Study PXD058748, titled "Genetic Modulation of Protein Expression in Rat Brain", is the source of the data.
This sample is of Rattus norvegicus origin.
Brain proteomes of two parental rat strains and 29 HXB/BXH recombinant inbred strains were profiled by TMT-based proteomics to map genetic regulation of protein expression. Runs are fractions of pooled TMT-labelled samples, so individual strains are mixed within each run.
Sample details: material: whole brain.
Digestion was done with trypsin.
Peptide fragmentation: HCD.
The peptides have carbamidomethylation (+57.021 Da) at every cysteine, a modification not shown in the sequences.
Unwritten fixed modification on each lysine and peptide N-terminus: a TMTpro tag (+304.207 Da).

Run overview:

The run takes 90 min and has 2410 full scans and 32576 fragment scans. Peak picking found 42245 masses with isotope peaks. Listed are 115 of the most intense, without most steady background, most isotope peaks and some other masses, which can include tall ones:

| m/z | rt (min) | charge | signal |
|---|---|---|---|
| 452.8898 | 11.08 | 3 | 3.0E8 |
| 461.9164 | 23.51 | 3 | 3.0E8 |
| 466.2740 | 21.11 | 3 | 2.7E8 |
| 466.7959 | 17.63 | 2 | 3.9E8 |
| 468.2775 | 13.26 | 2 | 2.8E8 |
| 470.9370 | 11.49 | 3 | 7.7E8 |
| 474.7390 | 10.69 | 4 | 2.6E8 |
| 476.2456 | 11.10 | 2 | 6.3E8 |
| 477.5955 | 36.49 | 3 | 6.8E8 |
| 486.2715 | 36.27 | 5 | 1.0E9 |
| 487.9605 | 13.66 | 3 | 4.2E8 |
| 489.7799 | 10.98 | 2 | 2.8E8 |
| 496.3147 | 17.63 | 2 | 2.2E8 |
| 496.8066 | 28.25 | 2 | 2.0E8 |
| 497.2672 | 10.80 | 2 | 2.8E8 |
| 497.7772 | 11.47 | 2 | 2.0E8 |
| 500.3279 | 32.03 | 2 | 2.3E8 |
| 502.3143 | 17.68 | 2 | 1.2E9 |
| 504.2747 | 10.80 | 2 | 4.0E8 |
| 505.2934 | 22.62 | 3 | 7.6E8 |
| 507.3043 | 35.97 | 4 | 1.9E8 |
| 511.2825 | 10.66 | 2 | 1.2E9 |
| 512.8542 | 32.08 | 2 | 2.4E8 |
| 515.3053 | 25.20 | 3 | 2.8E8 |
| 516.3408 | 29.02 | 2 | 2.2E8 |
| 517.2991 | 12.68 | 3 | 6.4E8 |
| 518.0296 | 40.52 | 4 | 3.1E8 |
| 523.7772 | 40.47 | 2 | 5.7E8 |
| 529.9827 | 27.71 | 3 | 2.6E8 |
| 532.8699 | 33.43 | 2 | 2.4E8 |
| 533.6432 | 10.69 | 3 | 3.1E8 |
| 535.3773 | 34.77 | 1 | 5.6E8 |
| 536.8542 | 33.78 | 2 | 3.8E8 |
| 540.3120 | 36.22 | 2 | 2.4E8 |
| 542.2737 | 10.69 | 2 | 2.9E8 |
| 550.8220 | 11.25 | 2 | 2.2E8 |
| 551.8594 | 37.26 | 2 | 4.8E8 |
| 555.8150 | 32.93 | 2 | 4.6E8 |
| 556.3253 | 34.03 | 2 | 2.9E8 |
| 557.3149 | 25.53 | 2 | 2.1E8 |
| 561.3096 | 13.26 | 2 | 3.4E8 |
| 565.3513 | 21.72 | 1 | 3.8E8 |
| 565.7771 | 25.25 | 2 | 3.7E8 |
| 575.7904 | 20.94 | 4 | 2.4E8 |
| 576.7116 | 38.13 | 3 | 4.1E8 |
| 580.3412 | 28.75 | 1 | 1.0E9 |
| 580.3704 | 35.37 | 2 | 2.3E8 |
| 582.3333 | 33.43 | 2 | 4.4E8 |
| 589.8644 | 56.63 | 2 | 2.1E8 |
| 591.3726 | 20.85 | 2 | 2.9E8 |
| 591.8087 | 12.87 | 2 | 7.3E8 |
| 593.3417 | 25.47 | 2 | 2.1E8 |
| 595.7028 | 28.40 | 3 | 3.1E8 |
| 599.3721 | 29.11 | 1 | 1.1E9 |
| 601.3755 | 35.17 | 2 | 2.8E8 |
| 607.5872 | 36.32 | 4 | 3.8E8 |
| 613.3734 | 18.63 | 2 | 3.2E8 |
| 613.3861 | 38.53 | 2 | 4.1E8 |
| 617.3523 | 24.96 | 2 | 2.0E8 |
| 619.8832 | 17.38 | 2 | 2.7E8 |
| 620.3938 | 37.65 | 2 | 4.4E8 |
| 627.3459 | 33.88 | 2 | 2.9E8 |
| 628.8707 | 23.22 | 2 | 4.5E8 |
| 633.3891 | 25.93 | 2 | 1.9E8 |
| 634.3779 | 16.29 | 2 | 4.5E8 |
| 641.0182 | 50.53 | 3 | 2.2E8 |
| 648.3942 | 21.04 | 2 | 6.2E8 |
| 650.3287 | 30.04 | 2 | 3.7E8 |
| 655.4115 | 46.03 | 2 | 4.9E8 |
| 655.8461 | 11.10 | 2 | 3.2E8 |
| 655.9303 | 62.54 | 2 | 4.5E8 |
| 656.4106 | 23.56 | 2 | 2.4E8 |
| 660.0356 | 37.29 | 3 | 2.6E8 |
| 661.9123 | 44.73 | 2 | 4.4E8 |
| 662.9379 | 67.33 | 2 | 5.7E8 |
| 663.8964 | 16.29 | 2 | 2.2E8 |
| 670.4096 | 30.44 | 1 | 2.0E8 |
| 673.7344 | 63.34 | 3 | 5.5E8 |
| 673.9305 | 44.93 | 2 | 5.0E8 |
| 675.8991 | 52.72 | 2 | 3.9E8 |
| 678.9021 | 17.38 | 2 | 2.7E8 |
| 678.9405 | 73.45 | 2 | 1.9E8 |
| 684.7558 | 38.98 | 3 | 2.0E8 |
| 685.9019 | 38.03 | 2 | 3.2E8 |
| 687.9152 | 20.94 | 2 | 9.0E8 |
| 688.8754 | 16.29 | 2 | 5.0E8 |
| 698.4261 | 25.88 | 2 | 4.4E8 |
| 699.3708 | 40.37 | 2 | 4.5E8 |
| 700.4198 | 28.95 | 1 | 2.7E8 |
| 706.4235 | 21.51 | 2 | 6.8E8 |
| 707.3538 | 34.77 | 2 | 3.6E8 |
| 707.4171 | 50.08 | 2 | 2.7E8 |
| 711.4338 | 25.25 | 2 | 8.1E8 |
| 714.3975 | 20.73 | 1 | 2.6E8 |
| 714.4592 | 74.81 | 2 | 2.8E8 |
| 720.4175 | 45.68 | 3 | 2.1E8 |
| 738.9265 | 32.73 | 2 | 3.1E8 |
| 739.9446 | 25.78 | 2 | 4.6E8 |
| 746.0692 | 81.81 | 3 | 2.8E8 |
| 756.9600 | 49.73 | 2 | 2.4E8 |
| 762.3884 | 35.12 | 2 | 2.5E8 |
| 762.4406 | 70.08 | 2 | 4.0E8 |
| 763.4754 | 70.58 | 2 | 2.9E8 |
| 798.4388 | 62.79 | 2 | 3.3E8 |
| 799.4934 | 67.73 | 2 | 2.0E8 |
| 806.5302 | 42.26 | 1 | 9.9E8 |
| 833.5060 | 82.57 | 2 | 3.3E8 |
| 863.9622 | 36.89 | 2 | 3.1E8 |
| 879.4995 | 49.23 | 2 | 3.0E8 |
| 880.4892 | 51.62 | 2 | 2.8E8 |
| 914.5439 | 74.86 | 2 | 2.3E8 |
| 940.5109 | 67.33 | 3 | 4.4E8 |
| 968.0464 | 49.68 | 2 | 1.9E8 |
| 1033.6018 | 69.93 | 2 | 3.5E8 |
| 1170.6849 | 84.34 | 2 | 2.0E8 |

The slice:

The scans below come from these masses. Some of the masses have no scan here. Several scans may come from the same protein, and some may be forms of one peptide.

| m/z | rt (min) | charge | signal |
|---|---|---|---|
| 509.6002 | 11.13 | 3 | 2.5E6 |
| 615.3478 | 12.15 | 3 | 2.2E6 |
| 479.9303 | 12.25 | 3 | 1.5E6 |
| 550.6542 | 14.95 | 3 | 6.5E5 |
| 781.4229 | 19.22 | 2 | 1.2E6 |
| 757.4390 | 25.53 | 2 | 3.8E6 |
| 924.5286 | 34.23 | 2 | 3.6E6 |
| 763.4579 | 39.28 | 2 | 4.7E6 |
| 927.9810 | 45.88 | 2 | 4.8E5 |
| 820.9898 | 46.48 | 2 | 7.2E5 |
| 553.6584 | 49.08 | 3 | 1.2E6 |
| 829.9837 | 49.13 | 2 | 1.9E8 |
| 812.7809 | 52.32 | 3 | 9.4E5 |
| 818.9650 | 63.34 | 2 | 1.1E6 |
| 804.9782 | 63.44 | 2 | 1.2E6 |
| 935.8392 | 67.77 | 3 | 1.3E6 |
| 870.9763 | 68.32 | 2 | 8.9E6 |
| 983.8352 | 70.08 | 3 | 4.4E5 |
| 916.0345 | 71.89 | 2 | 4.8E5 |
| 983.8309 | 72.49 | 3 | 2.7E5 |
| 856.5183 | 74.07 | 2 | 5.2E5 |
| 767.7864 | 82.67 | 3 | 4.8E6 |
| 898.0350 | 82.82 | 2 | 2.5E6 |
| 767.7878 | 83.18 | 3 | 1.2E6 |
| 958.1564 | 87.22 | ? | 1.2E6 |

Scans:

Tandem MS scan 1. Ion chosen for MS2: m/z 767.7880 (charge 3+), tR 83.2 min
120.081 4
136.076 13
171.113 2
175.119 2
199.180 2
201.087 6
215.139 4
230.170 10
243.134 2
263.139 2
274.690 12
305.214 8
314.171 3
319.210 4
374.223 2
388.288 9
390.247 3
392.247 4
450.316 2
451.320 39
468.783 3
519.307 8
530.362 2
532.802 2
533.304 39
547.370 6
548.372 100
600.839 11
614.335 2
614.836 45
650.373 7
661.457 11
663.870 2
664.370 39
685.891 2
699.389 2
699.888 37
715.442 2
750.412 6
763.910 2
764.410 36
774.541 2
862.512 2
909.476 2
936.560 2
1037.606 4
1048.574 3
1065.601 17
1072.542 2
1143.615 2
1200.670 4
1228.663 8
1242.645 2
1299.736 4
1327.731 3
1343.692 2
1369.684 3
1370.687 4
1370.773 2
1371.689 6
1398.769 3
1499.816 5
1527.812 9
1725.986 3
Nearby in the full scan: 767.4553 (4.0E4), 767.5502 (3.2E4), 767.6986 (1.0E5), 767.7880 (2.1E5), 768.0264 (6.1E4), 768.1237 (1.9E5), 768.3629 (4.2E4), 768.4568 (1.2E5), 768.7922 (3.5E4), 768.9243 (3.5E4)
Peptide: RLSAFGEYVAEILPK
Probability: 99%
Assignments: 451.320 = y1, 548.372 = y2, 274.690 = y2++, 661.457 = y3, 774.541 = y4, 936.560 = b6, 468.783 = b6++, 1065.601 = b7, 533.304 = b7++, 1228.663 = b8, 614.836 = b8++, 1327.731 = b9, 664.370 = b9++, 1398.769 = b10, 699.888 = b10++, 1527.812 = b11, 764.410 = b11++, 530.362 = y2-H2O, 715.442 = b4-NH3, 862.512 = b5-NH3, 1048.574 = b7-NH3, 1037.606 = a7, 1200.670 = a8, 1299.736 = a9, 1370.773 = a10, 1499.816 = a11, 171.113 = int VA, 201.087 = int AE, 215.139 = int EI-CO, 243.134 = int EI, 263.139 = int YV, 314.171 = int AEI, 120.081 = imm. F, 136.076 = imm. Y, 305.214 = tag ion

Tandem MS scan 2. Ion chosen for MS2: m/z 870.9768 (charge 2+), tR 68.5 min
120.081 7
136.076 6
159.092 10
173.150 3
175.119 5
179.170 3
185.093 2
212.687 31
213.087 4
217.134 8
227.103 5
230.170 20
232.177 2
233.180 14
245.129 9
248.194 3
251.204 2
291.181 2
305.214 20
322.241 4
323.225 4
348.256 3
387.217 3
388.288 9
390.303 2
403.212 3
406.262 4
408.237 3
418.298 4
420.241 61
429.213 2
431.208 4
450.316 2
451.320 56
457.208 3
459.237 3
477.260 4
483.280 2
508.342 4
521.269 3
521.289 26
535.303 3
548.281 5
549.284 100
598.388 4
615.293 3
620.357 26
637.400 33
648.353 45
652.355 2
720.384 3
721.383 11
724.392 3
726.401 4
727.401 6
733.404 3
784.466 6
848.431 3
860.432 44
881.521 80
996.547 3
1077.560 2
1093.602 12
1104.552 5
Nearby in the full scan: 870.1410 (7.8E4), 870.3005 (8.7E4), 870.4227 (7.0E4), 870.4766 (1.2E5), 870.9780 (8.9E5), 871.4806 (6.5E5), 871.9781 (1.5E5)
Peptide: DEVPDPFWK
Probability: 99%
Assignments: 451.320 = y1, 637.400 = y2, 784.466 = y3, 881.521 = y4, 996.547 = y5, 1093.602 = y6, 420.241 = b1, 549.284 = b2, 648.353 = b3, 860.432 = b5, 1104.552 = b7, 652.355 = y8-H2O++, 727.401 = b4-H2O, 521.289 = a2, 620.357 = a3, 185.093 = int PD-CO, 213.087 = int PD, 217.134 = int PF-CO, 245.129 = int PF, 431.208 = int PFW, 457.208 = int PDPF, 120.081 = imm. F, 159.092 = imm. W, 305.214 = tag ion

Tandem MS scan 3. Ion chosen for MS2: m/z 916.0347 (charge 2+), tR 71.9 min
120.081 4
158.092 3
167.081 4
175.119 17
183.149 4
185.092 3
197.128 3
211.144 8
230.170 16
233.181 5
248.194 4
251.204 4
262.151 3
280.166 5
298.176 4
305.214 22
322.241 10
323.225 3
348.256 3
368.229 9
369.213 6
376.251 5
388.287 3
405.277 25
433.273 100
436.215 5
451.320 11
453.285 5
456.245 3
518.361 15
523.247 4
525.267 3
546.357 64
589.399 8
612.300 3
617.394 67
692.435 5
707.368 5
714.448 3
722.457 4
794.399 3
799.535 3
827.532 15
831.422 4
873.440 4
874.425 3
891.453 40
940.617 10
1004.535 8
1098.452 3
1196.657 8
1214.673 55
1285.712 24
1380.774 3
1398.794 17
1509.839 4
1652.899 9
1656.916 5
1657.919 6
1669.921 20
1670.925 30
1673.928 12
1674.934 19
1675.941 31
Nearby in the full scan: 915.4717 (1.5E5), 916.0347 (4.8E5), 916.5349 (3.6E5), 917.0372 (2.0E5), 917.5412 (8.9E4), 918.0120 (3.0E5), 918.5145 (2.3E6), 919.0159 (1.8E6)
Peptide: QLAPLLPSLASSSSR
Probability: 99%
Assignments: 175.119 = y1, 262.151 = y2, 436.215 = y4, 523.247 = y5, 707.368 = y7, 794.399 = y8, 891.453 = y9, 1004.535 = y10, 1214.673 = y12, 1285.712 = y13, 1398.794 = y14, 433.273 = b1, 546.357 = b2, 617.394 = b3, 714.448 = b4, 827.532 = b5, 940.617 = b6, 158.092 = y1-NH3, 873.440 = y9-H2O, 874.425 = y9-NH3, 1196.657 = y12-H2O, 1380.774 = y14-H2O, 405.277 = a1, 518.361 = a2, 589.399 = a3, 799.535 = a5, 167.081 = int PS-H2O, 183.149 = int PL-CO, 185.092 = int PS, 211.144 = int PL, 280.166 = int LPS-H2O, 298.176 = int LPS, 369.213 = int PSLA, 456.245 = int PSLAS, 305.214 = tag ion

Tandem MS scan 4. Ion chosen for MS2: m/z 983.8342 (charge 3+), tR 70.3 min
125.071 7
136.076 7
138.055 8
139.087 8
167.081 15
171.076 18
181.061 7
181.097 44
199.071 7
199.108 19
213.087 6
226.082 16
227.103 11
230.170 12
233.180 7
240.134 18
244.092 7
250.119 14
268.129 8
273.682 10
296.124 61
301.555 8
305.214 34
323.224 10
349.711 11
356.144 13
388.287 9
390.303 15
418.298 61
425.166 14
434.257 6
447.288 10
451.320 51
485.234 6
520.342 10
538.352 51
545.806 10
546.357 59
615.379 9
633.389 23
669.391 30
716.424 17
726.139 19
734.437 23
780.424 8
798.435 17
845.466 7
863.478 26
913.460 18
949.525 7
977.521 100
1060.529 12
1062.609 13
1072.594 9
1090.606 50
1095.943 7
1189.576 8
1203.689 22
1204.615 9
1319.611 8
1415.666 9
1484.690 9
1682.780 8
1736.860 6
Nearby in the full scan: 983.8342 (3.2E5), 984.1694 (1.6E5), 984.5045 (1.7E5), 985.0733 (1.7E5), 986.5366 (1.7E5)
Peptide: LQSTENLLPM[Oxidation]SPEEFDEMSK
Probability: 90%
Assignments: 451.320 = y1, 538.352 = y2, 669.391 = y3, 798.435 = y4, 913.460 = y5, 1060.529 = y6, 1189.576 = y7, 1415.666 = y9, 418.298 = b1, 546.357 = b2, 633.389 = b3, 734.437 = b4, 863.478 = b5, 977.521 = b6, 1090.606 = b7, 1203.689 = b8, 520.342 = y2-H2O, 780.424 = y4-H2O, 1484.690 = y10-H2O, 1682.780 = y12-CH4SO, 615.379 = b3-H2O, 716.424 = b4-H2O, 845.466 = b5-H2O, 1072.594 = b7-H2O, 390.303 = a1, 949.525 = a6, 1062.609 = a7, 199.108 = int PE-CO, 226.082 = int EN-H2O, 227.103 = int PE, 244.092 = int EN, 356.144 = int PEE, 305.214 = tag ion

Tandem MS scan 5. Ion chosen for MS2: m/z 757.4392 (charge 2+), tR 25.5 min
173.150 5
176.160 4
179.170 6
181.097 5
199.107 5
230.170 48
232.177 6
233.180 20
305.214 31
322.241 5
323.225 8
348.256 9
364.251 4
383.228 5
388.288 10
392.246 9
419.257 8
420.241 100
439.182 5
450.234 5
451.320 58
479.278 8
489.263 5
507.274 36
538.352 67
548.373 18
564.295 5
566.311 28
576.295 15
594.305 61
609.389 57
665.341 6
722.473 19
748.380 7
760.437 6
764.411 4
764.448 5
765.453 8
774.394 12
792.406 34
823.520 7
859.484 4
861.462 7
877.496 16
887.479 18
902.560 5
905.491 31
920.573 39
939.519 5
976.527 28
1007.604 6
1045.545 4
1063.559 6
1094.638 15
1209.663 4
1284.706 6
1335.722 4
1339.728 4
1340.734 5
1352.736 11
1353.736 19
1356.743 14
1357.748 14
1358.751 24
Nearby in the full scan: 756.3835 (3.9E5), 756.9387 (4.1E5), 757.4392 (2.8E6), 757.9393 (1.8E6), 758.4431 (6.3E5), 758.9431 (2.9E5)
Peptide: DSSPTLASK
Probability: 99%
Assignments: 451.320 = y1, 538.352 = y2, 609.389 = y3, 722.473 = y4, 823.520 = y5, 920.573 = y6, 1007.604 = y7, 1094.638 = y8, 420.241 = b1, 507.274 = b2, 594.305 = b3, 792.406 = b5, 905.491 = b6, 976.527 = b7, 1063.559 = b8, 902.560 = y6-H2O, 489.263 = b2-H2O, 576.295 = b3-H2O, 774.394 = b5-H2O, 887.479 = b6-H2O, 1045.545 = b8-H2O, 392.246 = a1, 479.278 = a2, 566.311 = a3, 764.411 = a5, 877.496 = a6, 181.097 = int PT-H2O, 199.107 = int PT, 383.228 = int PTLA, 305.214 = tag ion

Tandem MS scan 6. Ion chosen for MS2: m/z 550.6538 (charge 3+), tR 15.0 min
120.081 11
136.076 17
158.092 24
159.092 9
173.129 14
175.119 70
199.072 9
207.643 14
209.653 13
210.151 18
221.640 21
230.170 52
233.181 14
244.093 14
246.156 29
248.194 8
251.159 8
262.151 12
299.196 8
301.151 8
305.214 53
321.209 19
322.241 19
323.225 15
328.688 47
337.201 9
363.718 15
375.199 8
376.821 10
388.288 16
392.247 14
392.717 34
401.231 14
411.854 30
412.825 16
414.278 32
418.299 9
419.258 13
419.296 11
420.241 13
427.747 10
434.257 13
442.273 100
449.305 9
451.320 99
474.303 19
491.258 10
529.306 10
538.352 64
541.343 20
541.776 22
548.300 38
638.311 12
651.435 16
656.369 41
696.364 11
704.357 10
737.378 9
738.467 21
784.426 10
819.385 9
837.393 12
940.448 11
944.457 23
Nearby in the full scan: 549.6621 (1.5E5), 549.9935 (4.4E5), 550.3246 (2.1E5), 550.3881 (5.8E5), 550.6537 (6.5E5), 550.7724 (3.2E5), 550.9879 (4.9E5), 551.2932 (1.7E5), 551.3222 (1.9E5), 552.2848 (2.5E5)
Peptide: HVDQQSISK
Probability: 99%
Assignments: 451.320 = y1, 538.352 = y2, 651.435 = y3, 738.467 = y4, 442.273 = b1, 221.640 = b1++, 541.343 = b2, 656.369 = b3, 328.688 = b3++, 784.426 = b4, 392.717 = b4++, 491.258 = b6-H2O++, 414.278 = a1, 244.093 = int DQ, 305.214 = tag ion

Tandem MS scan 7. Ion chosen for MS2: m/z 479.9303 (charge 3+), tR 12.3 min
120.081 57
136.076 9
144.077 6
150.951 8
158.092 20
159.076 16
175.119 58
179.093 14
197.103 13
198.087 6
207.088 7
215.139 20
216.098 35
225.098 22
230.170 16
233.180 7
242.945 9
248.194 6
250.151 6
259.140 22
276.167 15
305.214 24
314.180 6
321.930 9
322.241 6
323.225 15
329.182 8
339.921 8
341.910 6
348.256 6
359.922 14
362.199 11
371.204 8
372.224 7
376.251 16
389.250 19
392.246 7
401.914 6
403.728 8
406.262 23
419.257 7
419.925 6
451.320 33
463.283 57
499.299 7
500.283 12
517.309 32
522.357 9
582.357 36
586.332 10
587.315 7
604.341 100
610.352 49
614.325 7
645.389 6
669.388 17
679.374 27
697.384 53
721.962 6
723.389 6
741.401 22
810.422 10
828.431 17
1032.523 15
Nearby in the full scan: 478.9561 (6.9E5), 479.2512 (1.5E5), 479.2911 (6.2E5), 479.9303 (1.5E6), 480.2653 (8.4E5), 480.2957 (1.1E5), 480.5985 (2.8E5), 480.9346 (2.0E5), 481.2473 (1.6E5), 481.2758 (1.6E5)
Peptide: TFGMDMK
Probability: 55%
Runners-up: TGFMDMK (10%)
These differ by one swap of neighbours.
Assignments for the leading candidate: 451.320 = y1, 582.357 = y2, 697.384 = y3, 828.431 = y4, 1032.523 = y6, 406.262 = b1, 610.352 = b3, 741.401 = b4, 679.374 = y3-H2O, 810.422 = y4-H2O, 723.389 = b4-H2O, 120.081 = imm. F, 305.214 = tag ion

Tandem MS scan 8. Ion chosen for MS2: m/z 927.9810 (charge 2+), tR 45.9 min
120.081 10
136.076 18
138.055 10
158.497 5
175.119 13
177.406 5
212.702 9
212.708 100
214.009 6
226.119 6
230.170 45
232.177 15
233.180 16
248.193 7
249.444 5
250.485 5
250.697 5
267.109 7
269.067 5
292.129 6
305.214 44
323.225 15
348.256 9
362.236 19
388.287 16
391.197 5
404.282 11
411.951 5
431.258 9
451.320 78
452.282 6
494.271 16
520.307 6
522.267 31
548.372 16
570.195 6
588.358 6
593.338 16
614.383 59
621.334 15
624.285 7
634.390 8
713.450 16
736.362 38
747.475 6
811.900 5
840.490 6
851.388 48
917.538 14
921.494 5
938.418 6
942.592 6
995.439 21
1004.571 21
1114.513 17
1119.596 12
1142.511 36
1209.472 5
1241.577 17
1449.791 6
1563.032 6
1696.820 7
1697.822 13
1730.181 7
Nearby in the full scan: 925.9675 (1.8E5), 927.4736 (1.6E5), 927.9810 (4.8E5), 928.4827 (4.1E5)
Peptide: GCVDDSGFVYK
Probability: 99%
Assignments: 451.320 = y1, 614.383 = y2, 713.450 = y3, 917.538 = y5, 1004.571 = y6, 1119.596 = y7, 362.236 = b1, 522.267 = b2, 621.334 = b3, 736.362 = b4, 851.388 = b5, 938.418 = b6, 995.439 = b7, 1142.511 = b8, 1241.577 = b9, 494.271 = a2, 593.338 = a3, 1114.513 = a8, 292.129 = int SGF, 391.197 = int SGFV, 120.081 = imm. F, 136.076 = imm. Y, 305.214 = tag ion

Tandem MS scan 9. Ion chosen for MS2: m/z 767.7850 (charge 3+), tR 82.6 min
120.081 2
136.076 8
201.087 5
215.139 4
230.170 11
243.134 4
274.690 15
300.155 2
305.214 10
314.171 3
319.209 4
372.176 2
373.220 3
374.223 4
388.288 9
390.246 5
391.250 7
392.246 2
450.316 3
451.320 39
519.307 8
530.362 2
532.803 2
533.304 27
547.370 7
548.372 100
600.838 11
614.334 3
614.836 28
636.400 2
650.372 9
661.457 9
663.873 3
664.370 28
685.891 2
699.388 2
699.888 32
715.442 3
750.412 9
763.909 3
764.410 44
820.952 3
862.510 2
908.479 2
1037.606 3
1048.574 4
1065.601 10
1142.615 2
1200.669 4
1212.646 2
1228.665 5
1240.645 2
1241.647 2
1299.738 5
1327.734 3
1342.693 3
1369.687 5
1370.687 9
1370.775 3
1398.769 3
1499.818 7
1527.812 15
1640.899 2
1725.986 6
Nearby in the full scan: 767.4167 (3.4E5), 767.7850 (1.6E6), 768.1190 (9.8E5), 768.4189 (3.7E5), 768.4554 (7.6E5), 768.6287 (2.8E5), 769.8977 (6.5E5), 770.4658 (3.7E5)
Same precursor as scan 1. Shared peaks include that scan's b10, b10++, b11, b11++, y1, y2, y2++ and y3.
Peptide: RLSAFGEYVAEILPK
Probability: 98%
Assignments: 451.320 = y1, 548.372 = y2, 274.690 = y2++, 661.457 = y3, 1065.601 = b7, 533.304 = b7++, 1228.665 = b8, 614.836 = b8++, 1327.734 = b9, 664.370 = b9++, 1398.769 = b10, 699.888 = b10++, 1527.812 = b11, 764.410 = b11++, 1640.899 = b12, 820.952 = b12++, 530.362 = y2-H2O, 715.442 = b4-NH3, 862.510 = b5-NH3, 1048.574 = b7-NH3, 1037.606 = a7, 1200.669 = a8, 1299.738 = a9, 1370.775 = a10, 1499.818 = a11, 201.087 = int AE, 215.139 = int EI-CO, 243.134 = int EI, 300.155 = int VAE, 314.171 = int AEI, 120.081 = imm. F, 136.076 = imm. Y, 305.214 = tag ion

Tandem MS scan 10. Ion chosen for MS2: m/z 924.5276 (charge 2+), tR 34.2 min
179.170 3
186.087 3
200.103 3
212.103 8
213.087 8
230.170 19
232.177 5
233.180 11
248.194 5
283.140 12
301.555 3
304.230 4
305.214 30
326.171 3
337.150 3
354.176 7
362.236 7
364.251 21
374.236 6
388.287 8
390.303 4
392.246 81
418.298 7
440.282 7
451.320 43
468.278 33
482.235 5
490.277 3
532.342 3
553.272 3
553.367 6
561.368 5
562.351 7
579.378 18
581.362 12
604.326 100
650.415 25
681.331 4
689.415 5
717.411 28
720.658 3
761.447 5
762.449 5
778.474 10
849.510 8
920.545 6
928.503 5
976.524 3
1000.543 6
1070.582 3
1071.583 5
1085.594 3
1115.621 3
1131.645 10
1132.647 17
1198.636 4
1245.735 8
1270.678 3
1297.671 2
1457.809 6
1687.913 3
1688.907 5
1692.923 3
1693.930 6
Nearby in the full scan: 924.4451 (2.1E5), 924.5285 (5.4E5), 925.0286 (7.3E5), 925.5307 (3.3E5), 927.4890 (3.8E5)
Peptide: SPDLPNAAQAQK
Probability: 99%
Assignments: 451.320 = y1, 579.378 = y2, 650.415 = y3, 778.474 = y4, 849.510 = y5, 920.545 = y6, 1131.645 = y8, 392.246 = b1, 604.326 = b3, 717.411 = b4, 928.503 = b6, 1070.582 = b8, 1198.636 = b9, 561.368 = y2-H2O, 562.351 = y2-NH3, 761.447 = y4-NH3, 364.251 = a1, 689.415 = a4, 186.087 = int NA, 200.103 = int AQ, 212.103 = int PN, 213.087 = int PD, 283.140 = int PNA, 326.171 = int PDL, 354.176 = int PNAA, 482.235 = int PNAAQ, 553.272 = int PNAAQA, 305.214 = tag ion

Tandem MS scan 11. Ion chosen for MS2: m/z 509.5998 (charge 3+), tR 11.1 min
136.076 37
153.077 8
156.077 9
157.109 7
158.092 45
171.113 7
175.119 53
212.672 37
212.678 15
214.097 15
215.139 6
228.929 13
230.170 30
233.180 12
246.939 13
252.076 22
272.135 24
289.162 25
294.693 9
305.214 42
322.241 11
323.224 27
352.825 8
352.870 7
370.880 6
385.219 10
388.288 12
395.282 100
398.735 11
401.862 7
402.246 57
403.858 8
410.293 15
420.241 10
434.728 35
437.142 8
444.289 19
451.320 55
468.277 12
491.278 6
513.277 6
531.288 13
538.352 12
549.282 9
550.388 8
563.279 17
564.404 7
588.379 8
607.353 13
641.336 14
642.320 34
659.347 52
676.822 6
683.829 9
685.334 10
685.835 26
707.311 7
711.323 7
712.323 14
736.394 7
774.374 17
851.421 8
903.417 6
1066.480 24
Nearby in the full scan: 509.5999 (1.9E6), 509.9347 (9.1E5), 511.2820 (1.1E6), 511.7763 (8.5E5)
Peptide: RYEDQELGGR
Probability: 99%
Assignments: 175.119 = y1, 289.162 = y3, 402.246 = y4, 531.288 = y5, 659.347 = y6, 774.374 = y7, 903.417 = y8, 1066.480 = y9, 434.728 = b4++, 563.279 = b6++, 157.109 = y1-H2O, 158.092 = y1-NH3, 272.135 = y3-NH3, 385.219 = y4-NH3, 513.277 = y5-H2O, 641.336 = y6-H2O, 642.320 = y6-NH3, 607.353 = b2-NH3, 736.394 = b3-NH3, 851.421 = b4-NH3, 171.113 = int LG, 136.076 = imm. Y, 305.214 = tag ion

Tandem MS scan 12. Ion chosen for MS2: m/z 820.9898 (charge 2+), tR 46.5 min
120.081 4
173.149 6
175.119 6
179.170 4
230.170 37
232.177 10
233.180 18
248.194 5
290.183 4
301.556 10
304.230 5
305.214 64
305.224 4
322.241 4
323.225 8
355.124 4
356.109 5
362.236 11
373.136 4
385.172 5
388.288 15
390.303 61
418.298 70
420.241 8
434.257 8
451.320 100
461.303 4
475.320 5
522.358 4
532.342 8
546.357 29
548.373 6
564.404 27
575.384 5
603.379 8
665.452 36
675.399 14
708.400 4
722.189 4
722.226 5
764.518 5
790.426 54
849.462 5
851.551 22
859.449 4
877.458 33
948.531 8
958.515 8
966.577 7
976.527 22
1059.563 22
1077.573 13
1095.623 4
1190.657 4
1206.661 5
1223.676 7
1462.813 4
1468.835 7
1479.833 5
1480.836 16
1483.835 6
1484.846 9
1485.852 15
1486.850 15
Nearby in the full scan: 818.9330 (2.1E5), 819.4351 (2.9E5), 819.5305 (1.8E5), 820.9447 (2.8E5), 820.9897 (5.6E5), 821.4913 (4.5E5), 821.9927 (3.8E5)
Peptide: IQEDSVTLK
Probability: 99%
Assignments: 451.320 = y1, 564.404 = y2, 665.452 = y3, 764.518 = y4, 851.551 = y5, 966.577 = y6, 1095.623 = y7, 1223.676 = y8, 418.298 = b1, 546.357 = b2, 675.399 = b3, 790.426 = b4, 877.458 = b5, 976.527 = b6, 1077.573 = b7, 1190.657 = b8, 1206.661 = y8-NH3, 859.449 = b5-H2O, 958.515 = b6-H2O, 1059.563 = b7-H2O, 390.303 = a1, 849.462 = a5, 948.531 = a6, 355.124 = int QED-H2O, 373.136 = int QED, 305.214 = tag ion

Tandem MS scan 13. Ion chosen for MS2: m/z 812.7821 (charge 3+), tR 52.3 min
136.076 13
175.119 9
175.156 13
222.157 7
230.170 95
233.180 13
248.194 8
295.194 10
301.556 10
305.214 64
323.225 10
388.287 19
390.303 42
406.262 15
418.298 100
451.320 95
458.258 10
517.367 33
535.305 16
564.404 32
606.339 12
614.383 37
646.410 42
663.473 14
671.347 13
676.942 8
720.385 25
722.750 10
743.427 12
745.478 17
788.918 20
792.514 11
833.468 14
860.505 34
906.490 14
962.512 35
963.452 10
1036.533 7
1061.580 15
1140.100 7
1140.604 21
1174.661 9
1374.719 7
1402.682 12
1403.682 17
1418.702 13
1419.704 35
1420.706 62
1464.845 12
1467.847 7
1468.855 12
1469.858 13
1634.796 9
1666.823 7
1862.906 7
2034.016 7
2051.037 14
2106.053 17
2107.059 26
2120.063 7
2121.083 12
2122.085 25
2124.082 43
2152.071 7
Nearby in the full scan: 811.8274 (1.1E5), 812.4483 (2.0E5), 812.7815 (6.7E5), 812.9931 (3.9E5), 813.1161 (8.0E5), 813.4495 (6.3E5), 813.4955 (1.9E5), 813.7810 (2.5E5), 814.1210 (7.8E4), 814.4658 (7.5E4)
Peptide: LVEVDSGRQIEYEYK
Probability: 99%
Assignments: 451.320 = y1, 614.383 = y2, 743.427 = y3, 906.490 = y4, 788.918 = y10++, 418.298 = b1, 517.367 = b2, 646.410 = b3, 745.478 = b4, 860.505 = b5, 390.303 = a1, 136.076 = imm. Y, 305.214 = tag ion
Probable second peptide in the scan: TEANLEVLK/2 at m/z 812.99, with 535.305 = b2, 564.404 = y2, 606.339 = b3, 663.473 = y3, 720.385 = b4, 792.514 = y4, 833.468 = b5, 962.512 = b6, 1061.580 = b7, 1174.661 = b8

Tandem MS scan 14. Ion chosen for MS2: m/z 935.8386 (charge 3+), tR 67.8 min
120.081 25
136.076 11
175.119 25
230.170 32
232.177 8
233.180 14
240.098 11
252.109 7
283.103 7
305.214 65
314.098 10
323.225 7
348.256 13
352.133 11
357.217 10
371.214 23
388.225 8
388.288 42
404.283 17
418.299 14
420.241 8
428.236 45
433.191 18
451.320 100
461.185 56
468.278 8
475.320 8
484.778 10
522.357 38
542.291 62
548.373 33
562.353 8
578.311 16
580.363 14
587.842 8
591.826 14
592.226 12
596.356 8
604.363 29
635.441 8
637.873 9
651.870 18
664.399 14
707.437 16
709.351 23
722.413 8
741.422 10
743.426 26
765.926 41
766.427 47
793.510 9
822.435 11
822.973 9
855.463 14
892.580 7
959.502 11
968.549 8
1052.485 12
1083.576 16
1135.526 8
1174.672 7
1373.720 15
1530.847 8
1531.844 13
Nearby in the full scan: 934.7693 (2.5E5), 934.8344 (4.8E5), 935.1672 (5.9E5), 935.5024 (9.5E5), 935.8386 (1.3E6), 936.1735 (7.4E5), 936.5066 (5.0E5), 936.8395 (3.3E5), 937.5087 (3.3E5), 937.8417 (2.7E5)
Peptide: LGEHNINVLEGDEQFVNAAK
Probability: 90%
Assignments: 451.320 = y1, 522.357 = y2, 707.437 = y4, 418.299 = b1, 475.320 = b2, 604.363 = b3, 741.422 = b4, 371.214 = b4++, 855.463 = b5, 428.236 = b5++, 968.549 = b6, 484.778 = b6++, 120.081 = imm. F, 305.214 = tag ion
Probable second peptide in the scan: DSAMIDDTVVIPSHQVSALAK/3 at m/z 935.85, with 578.311 = b3, 635.441 = y3, 709.351 = b4, 793.510 = y5, 822.435 = b5, 892.580 = y6, 1052.485 = b7

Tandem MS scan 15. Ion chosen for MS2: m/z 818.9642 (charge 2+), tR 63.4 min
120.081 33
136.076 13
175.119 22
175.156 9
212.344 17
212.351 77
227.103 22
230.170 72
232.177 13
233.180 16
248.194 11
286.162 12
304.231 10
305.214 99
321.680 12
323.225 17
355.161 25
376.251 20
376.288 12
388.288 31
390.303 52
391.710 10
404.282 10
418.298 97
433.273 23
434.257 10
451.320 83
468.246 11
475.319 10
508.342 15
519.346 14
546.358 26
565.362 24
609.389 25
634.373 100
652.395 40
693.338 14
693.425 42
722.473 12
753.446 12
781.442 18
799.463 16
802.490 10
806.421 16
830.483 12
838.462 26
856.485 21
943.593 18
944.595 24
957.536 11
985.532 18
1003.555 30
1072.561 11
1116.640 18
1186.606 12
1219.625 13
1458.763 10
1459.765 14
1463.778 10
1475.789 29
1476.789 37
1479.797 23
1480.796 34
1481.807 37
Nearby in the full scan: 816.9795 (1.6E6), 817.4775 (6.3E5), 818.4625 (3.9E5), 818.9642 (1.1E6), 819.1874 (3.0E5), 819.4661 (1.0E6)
Peptide: LTDFGFSNK
Probability: 99%
Assignments: 451.320 = y1, 565.362 = y2, 652.395 = y3, 799.463 = y4, 856.485 = y5, 1003.555 = y6, 1219.625 = y8, 418.298 = b1, 519.346 = b2, 634.373 = b3, 781.442 = b4, 838.462 = b5, 985.532 = b6, 1072.561 = b7, 1186.606 = b8, 390.303 = a1, 753.446 = a4, 957.536 = a6, 120.081 = imm. F, 305.214 = tag ion

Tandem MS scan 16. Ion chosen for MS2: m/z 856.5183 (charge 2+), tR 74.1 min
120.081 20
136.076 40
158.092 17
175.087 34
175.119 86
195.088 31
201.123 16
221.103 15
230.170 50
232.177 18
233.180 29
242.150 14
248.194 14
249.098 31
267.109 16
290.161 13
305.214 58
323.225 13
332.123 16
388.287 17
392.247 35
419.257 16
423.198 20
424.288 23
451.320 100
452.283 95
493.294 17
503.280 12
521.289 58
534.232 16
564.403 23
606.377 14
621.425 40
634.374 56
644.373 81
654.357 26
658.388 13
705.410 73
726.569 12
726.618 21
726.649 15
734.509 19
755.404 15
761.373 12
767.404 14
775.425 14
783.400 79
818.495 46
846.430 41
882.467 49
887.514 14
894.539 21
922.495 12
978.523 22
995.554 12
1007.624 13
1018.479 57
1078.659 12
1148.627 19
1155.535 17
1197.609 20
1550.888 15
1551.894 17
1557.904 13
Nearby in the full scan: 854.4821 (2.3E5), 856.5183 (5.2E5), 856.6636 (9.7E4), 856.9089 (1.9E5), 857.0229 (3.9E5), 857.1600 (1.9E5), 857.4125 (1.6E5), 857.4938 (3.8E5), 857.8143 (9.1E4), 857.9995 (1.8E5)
Peptide: SELALCLGLK
Probability: 99%
Assignments: 451.320 = y1, 564.403 = y2, 621.425 = y3, 734.509 = y4, 894.539 = y5, 1007.624 = y6, 1078.659 = y7, 392.247 = b1, 521.289 = b2, 634.374 = b3, 705.410 = b4, 818.495 = b5, 978.523 = b6, 1148.627 = b8, 503.280 = b2-H2O, 493.294 = a2, 606.377 = a3, 305.214 = tag ion

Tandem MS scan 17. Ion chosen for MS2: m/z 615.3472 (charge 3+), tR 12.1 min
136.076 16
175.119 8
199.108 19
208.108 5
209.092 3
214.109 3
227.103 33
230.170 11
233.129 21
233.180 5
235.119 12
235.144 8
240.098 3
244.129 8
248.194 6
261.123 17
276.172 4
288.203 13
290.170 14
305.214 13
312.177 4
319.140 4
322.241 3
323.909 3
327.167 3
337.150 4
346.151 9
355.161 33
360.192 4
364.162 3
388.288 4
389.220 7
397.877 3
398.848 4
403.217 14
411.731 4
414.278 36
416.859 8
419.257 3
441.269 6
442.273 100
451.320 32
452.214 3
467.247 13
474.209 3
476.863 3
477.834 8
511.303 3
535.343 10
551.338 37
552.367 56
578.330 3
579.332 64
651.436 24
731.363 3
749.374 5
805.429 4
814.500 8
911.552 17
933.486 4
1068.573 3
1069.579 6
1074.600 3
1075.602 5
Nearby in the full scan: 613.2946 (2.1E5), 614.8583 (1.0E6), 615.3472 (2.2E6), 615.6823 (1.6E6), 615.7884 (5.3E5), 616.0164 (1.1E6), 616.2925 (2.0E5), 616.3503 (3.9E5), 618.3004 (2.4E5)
Peptide: HHPEQPYVTK
Probability: 99%
Assignments: 451.320 = y1, 552.367 = y2, 651.436 = y3, 814.500 = y4, 911.552 = y5, 442.273 = b1, 579.332 = b2, 290.170 = b2++, 805.429 = b4, 403.217 = b4++, 933.486 = b5, 467.247 = b5++, 535.343 = y2-NH3, 511.303 = y6-H2O++, 414.278 = a1, 551.338 = a2, 199.108 = int PE-CO, 209.092 = int PE-H2O, 227.103 = int PE, 233.129 = int PY-CO, 235.119 = int HP, 261.123 = int PY, 337.150 = int PEQ-H2O, 346.151 = int HPE-H2O, 355.161 = int PEQ, 360.192 = int PYV, 364.162 = int HPE, 452.214 = int PEQP, 136.076 = imm. Y, 305.214 = tag ion

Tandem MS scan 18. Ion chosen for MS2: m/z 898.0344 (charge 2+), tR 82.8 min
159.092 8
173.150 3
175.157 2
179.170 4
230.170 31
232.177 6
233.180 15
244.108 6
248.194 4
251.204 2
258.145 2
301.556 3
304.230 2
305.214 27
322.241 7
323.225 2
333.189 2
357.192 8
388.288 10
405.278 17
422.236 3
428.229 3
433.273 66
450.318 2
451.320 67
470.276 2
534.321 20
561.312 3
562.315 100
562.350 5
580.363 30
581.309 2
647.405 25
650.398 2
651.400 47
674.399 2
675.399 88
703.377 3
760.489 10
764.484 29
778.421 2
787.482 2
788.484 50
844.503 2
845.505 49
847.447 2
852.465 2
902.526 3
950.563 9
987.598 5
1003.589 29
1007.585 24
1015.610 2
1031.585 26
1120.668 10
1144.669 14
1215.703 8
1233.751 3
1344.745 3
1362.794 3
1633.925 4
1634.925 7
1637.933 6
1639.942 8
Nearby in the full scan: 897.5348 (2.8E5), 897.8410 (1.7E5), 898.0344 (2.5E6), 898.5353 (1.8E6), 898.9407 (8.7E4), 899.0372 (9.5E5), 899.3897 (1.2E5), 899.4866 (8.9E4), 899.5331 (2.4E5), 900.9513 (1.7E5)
Peptide: QELLGWLAEK
Probability: 99%
Assignments: 451.320 = y1, 580.363 = y2, 651.400 = y3, 764.484 = y4, 950.563 = y5, 1007.585 = y6, 1120.668 = y7, 1233.751 = y8, 1362.794 = y9, 433.273 = b1, 562.315 = b2, 675.399 = b3, 788.484 = b4, 845.505 = b5, 1031.585 = b6, 1144.669 = b7, 1215.703 = b8, 1344.745 = b9, 562.350 = y2-H2O, 405.278 = a1, 534.321 = a2, 647.405 = a3, 760.489 = a4, 1003.589 = a6, 244.108 = int GW, 357.192 = int LGW, 428.229 = int GWLA, 470.276 = int LLGW, 159.092 = imm. W, 305.214 = tag ion

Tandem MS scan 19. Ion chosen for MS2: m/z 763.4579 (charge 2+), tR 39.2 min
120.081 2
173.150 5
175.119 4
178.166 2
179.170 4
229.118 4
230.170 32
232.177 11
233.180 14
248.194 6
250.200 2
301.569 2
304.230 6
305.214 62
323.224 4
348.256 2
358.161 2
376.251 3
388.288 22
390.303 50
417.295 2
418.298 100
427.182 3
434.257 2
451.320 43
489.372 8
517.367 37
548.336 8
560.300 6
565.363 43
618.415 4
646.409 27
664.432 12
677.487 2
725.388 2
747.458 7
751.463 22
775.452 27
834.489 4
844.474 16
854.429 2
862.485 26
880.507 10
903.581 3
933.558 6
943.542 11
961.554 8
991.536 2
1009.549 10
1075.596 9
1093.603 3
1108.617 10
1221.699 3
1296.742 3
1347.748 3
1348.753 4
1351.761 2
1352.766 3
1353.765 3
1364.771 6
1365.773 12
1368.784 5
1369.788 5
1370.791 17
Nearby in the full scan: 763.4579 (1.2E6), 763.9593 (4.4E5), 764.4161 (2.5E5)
Peptide: LVEESVNK
Probability: 99%
Assignments: 451.320 = y1, 565.363 = y2, 664.432 = y3, 751.463 = y4, 880.507 = y5, 1009.549 = y6, 1108.617 = y7, 418.298 = b1, 517.367 = b2, 646.409 = b3, 775.452 = b4, 862.485 = b5, 961.554 = b6, 1075.596 = b7, 548.336 = y2-NH3, 991.536 = y6-H2O, 844.474 = b5-H2O, 943.542 = b6-H2O, 390.303 = a1, 489.372 = a2, 618.415 = a3, 747.458 = a4, 834.489 = a5, 933.558 = a6, 229.118 = int VE, 358.161 = int VEE, 305.214 = tag ion

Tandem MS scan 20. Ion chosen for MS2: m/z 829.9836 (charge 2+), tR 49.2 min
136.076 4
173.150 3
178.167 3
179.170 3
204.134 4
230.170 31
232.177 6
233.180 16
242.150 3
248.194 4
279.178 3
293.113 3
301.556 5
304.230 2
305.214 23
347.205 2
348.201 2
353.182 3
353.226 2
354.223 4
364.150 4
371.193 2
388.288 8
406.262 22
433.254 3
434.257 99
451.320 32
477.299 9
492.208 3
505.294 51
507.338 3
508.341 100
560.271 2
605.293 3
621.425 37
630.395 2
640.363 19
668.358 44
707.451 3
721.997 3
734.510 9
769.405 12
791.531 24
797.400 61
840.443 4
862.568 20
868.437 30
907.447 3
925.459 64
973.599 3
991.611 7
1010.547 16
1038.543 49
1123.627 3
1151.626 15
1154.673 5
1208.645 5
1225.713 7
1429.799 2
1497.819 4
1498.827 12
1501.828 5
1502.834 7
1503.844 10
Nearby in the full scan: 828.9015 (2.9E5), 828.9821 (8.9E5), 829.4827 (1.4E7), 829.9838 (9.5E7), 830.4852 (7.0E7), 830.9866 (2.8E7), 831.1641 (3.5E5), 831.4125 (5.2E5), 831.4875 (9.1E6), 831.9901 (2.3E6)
Peptide: EAYEAGLIGK
Probability: 99%
Assignments: 451.320 = y1, 508.341 = y2, 621.425 = y3, 734.510 = y4, 791.531 = y5, 862.568 = y6, 991.611 = y7, 1154.673 = y8, 1225.713 = y9, 434.257 = b1, 505.294 = b2, 668.358 = b3, 797.400 = b4, 868.437 = b5, 925.459 = b6, 1038.543 = b7, 1151.626 = b8, 1208.645 = b9, 973.599 = y7-H2O, 907.447 = b6-H2O, 406.262 = a1, 477.299 = a2, 640.363 = a3, 769.405 = a4, 840.443 = a5, 1010.547 = a7, 1123.627 = a8, 242.150 = int AGL, 293.113 = int YE, 364.150 = int AYE, 371.193 = int EAGL, 136.076 = imm. Y, 305.214 = tag ion

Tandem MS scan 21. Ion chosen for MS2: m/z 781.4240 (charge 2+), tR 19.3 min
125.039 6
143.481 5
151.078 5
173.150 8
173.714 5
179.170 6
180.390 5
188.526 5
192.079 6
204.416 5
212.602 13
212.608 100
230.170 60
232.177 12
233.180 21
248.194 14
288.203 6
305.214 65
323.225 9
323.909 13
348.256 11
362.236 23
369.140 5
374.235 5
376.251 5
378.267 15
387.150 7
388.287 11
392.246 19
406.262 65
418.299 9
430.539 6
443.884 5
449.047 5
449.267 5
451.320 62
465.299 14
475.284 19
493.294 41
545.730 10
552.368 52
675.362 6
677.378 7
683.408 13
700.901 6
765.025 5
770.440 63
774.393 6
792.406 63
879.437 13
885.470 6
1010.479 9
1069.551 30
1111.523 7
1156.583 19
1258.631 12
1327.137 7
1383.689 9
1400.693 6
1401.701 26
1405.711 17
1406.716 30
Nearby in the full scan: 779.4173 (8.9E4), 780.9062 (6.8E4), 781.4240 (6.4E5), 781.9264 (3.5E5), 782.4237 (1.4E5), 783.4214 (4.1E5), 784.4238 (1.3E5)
Peptide: TSPSDSMTK
Probability: 99%
Assignments: 451.320 = y1, 552.368 = y2, 683.408 = y3, 770.440 = y4, 885.470 = y5, 1069.551 = y7, 1156.583 = y8, 406.262 = b1, 493.294 = b2, 677.378 = b4, 792.406 = b5, 879.437 = b6, 1010.479 = b7, 1111.523 = b8, 475.284 = b2-H2O, 774.393 = b5-H2O, 378.267 = a1, 465.299 = a2, 387.150 = int SPSD, 305.214 = tag ion

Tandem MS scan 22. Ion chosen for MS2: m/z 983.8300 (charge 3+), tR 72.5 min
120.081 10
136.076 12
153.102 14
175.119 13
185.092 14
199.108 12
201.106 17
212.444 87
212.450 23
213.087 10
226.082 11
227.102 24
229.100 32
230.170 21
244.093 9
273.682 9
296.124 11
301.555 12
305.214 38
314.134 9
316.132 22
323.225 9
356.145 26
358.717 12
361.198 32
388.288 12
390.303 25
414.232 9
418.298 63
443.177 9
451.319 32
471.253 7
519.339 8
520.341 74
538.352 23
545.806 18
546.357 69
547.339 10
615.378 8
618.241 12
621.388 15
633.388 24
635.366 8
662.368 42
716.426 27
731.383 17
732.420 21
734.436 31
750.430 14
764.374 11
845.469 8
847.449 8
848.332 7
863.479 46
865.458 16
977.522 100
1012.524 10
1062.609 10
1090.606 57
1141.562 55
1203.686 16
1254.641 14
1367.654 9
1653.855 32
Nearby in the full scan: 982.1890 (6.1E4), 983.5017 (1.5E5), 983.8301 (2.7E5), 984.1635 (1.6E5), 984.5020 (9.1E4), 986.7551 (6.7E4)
The same precursor as scan 4, but 2 min later. A modification may sit on another residue here, which would move the fragments between the two sites. Recurring here: that scan's b3, b4, b5, b6, b7, b8, y1 and y2.
Peptide: LQSTENLLPMSPEEFDEM[Oxidation]SK
Probability: 75%
Runners-up: LQSTENLLPM[Oxidation]SPEEFDEMSK (25%)
Too few site-determining ions to place the modification firmly.
Assignments for the leading candidate: 451.319 = y1, 538.352 = y2, 418.298 = b1, 546.357 = b2, 633.388 = b3, 734.436 = b4, 863.479 = b5, 977.522 = b6, 1090.606 = b7, 1203.686 = b8, 520.341 = y2-H2O, 621.388 = y3-CH4SO, 750.430 = y4-CH4SO, 865.458 = y5-CH4SO, 1012.524 = y6-CH4SO, 1141.562 = y7-CH4SO, 615.378 = b3-H2O, 716.426 = b4-H2O, 845.469 = b5-H2O, 390.303 = a1, 1062.609 = a7, 185.092 = int SP, 199.108 = int PE-CO, 201.106 = int PM-CO, 226.082 = int EN-H2O, 227.102 = int PE, 229.100 = int PM, 244.093 = int EN, 296.124 = int SPE-H2O, 314.134 = int SPE, 316.132 = int PMS, 356.145 = int PEE, 443.177 = int SPEE, 618.241 = int PEEFD, 120.081 = imm. F, 305.214 = tag ion

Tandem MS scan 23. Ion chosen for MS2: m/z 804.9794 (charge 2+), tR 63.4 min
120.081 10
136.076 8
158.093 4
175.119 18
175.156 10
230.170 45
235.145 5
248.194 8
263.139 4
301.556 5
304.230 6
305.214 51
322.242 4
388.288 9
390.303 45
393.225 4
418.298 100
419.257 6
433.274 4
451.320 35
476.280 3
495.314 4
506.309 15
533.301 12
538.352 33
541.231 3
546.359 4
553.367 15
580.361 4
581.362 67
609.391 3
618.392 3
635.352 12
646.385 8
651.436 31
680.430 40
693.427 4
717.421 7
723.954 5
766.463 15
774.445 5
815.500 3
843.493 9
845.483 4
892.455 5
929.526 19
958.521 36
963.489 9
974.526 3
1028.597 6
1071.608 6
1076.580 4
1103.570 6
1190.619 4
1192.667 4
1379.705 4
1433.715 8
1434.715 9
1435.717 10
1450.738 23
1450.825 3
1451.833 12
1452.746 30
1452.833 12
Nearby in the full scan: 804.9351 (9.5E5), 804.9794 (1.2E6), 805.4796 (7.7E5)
Peptide: LYVYDLSK
Probability: 99%
Assignments: 451.320 = y1, 538.352 = y2, 651.436 = y3, 766.463 = y4, 929.526 = y5, 1028.597 = y6, 418.298 = b1, 581.362 = b2, 680.430 = b3, 843.493 = b4, 958.521 = b5, 1071.608 = b6, 390.303 = a1, 553.367 = a2, 815.500 = a4, 235.145 = int YV-CO, 263.139 = int YV, 541.231 = int YVYD, 136.076 = imm. Y, 305.214 = tag ion
Probable second peptide in the scan: NNLAGAEELFAR/2 at m/z 804.94, with 175.119 = y1, 393.225 = y3, 506.309 = y4, 533.301 = b2, 635.352 = y5, 646.385 = b3, 717.421 = b4, 774.445 = b5, 845.483 = b6, 892.455 = y8, 963.489 = y9, 974.526 = b7, 1076.580 = y10, 1103.570 = b8, 1190.619 = y11

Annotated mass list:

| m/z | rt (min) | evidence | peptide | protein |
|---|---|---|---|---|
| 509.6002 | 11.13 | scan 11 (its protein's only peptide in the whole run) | RYEDQELGGR | Baz1b (rests on one peptide) |
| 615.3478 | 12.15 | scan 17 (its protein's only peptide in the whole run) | HHPEQPYVTK | Slc4a3 (rests on one peptide) |
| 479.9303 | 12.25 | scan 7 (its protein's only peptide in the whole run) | TFGMDMK (uncertain) | Rgs1, if the peptide is right (rests on one peptide) |
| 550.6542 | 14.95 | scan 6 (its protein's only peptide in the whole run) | HVDQQSISK | Ankrd34c (rests on one peptide) |
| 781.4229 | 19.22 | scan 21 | TSPSDSMTK | Rab3gap1 |
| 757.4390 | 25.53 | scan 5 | DSSPTLASK | Sipa1l1 |
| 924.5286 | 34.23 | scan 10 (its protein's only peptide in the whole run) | SPDLPNAAQAQK | Smarca5 (rests on one peptide) |
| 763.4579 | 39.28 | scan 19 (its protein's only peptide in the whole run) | LVEESVNK | R3hdm2 (rests on one peptide) |
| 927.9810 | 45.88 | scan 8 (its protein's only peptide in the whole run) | GCVDDSGFVYK | Vwc2l (rests on one peptide) |
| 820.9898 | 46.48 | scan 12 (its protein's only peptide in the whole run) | IQEDSVTLK | Rufy3 (rests on one peptide) |
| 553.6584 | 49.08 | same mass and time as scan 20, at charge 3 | EAYEAGLIGK | Ndufv1 |
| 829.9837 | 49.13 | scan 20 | EAYEAGLIGK | Ndufv1 |
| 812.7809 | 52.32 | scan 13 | LVEVDSGRQIEYEYK | Lmnb1 |
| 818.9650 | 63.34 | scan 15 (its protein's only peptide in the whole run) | LTDFGFSNK | Snrk (rests on one peptide) |
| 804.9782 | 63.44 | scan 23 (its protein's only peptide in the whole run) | LYVYDLSK | Desi1 (rests on one peptide) |
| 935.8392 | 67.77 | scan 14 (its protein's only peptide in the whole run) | LGEHNINVLEGDEQFVNAAK | trypsin (A0A8I5Y5M6) (rests on one peptide) |
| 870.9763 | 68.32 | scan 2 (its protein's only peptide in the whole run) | DEVPDPFWK | Dao (rests on one peptide) |
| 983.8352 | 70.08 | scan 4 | LQSTENLLPM[Oxidation]SPEEFDEMSK | Stat1 |
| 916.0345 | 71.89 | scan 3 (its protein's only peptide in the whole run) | QLAPLLPSLASSSSR | Hnrnpdl (rests on one peptide) |
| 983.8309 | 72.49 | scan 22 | LQSTENLLPMSPEEFDEM[Oxidation]SK (site uncertain) | Stat1 |
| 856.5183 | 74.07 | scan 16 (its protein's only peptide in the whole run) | SELALCLGLK | Scgn (rests on one peptide) |
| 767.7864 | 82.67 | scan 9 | RLSAFGEYVAEILPK | Ndufs3 |
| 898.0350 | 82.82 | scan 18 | QELLGWLAEK | Ckap5 |
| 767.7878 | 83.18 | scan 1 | RLSAFGEYVAEILPK | Ndufs3 |
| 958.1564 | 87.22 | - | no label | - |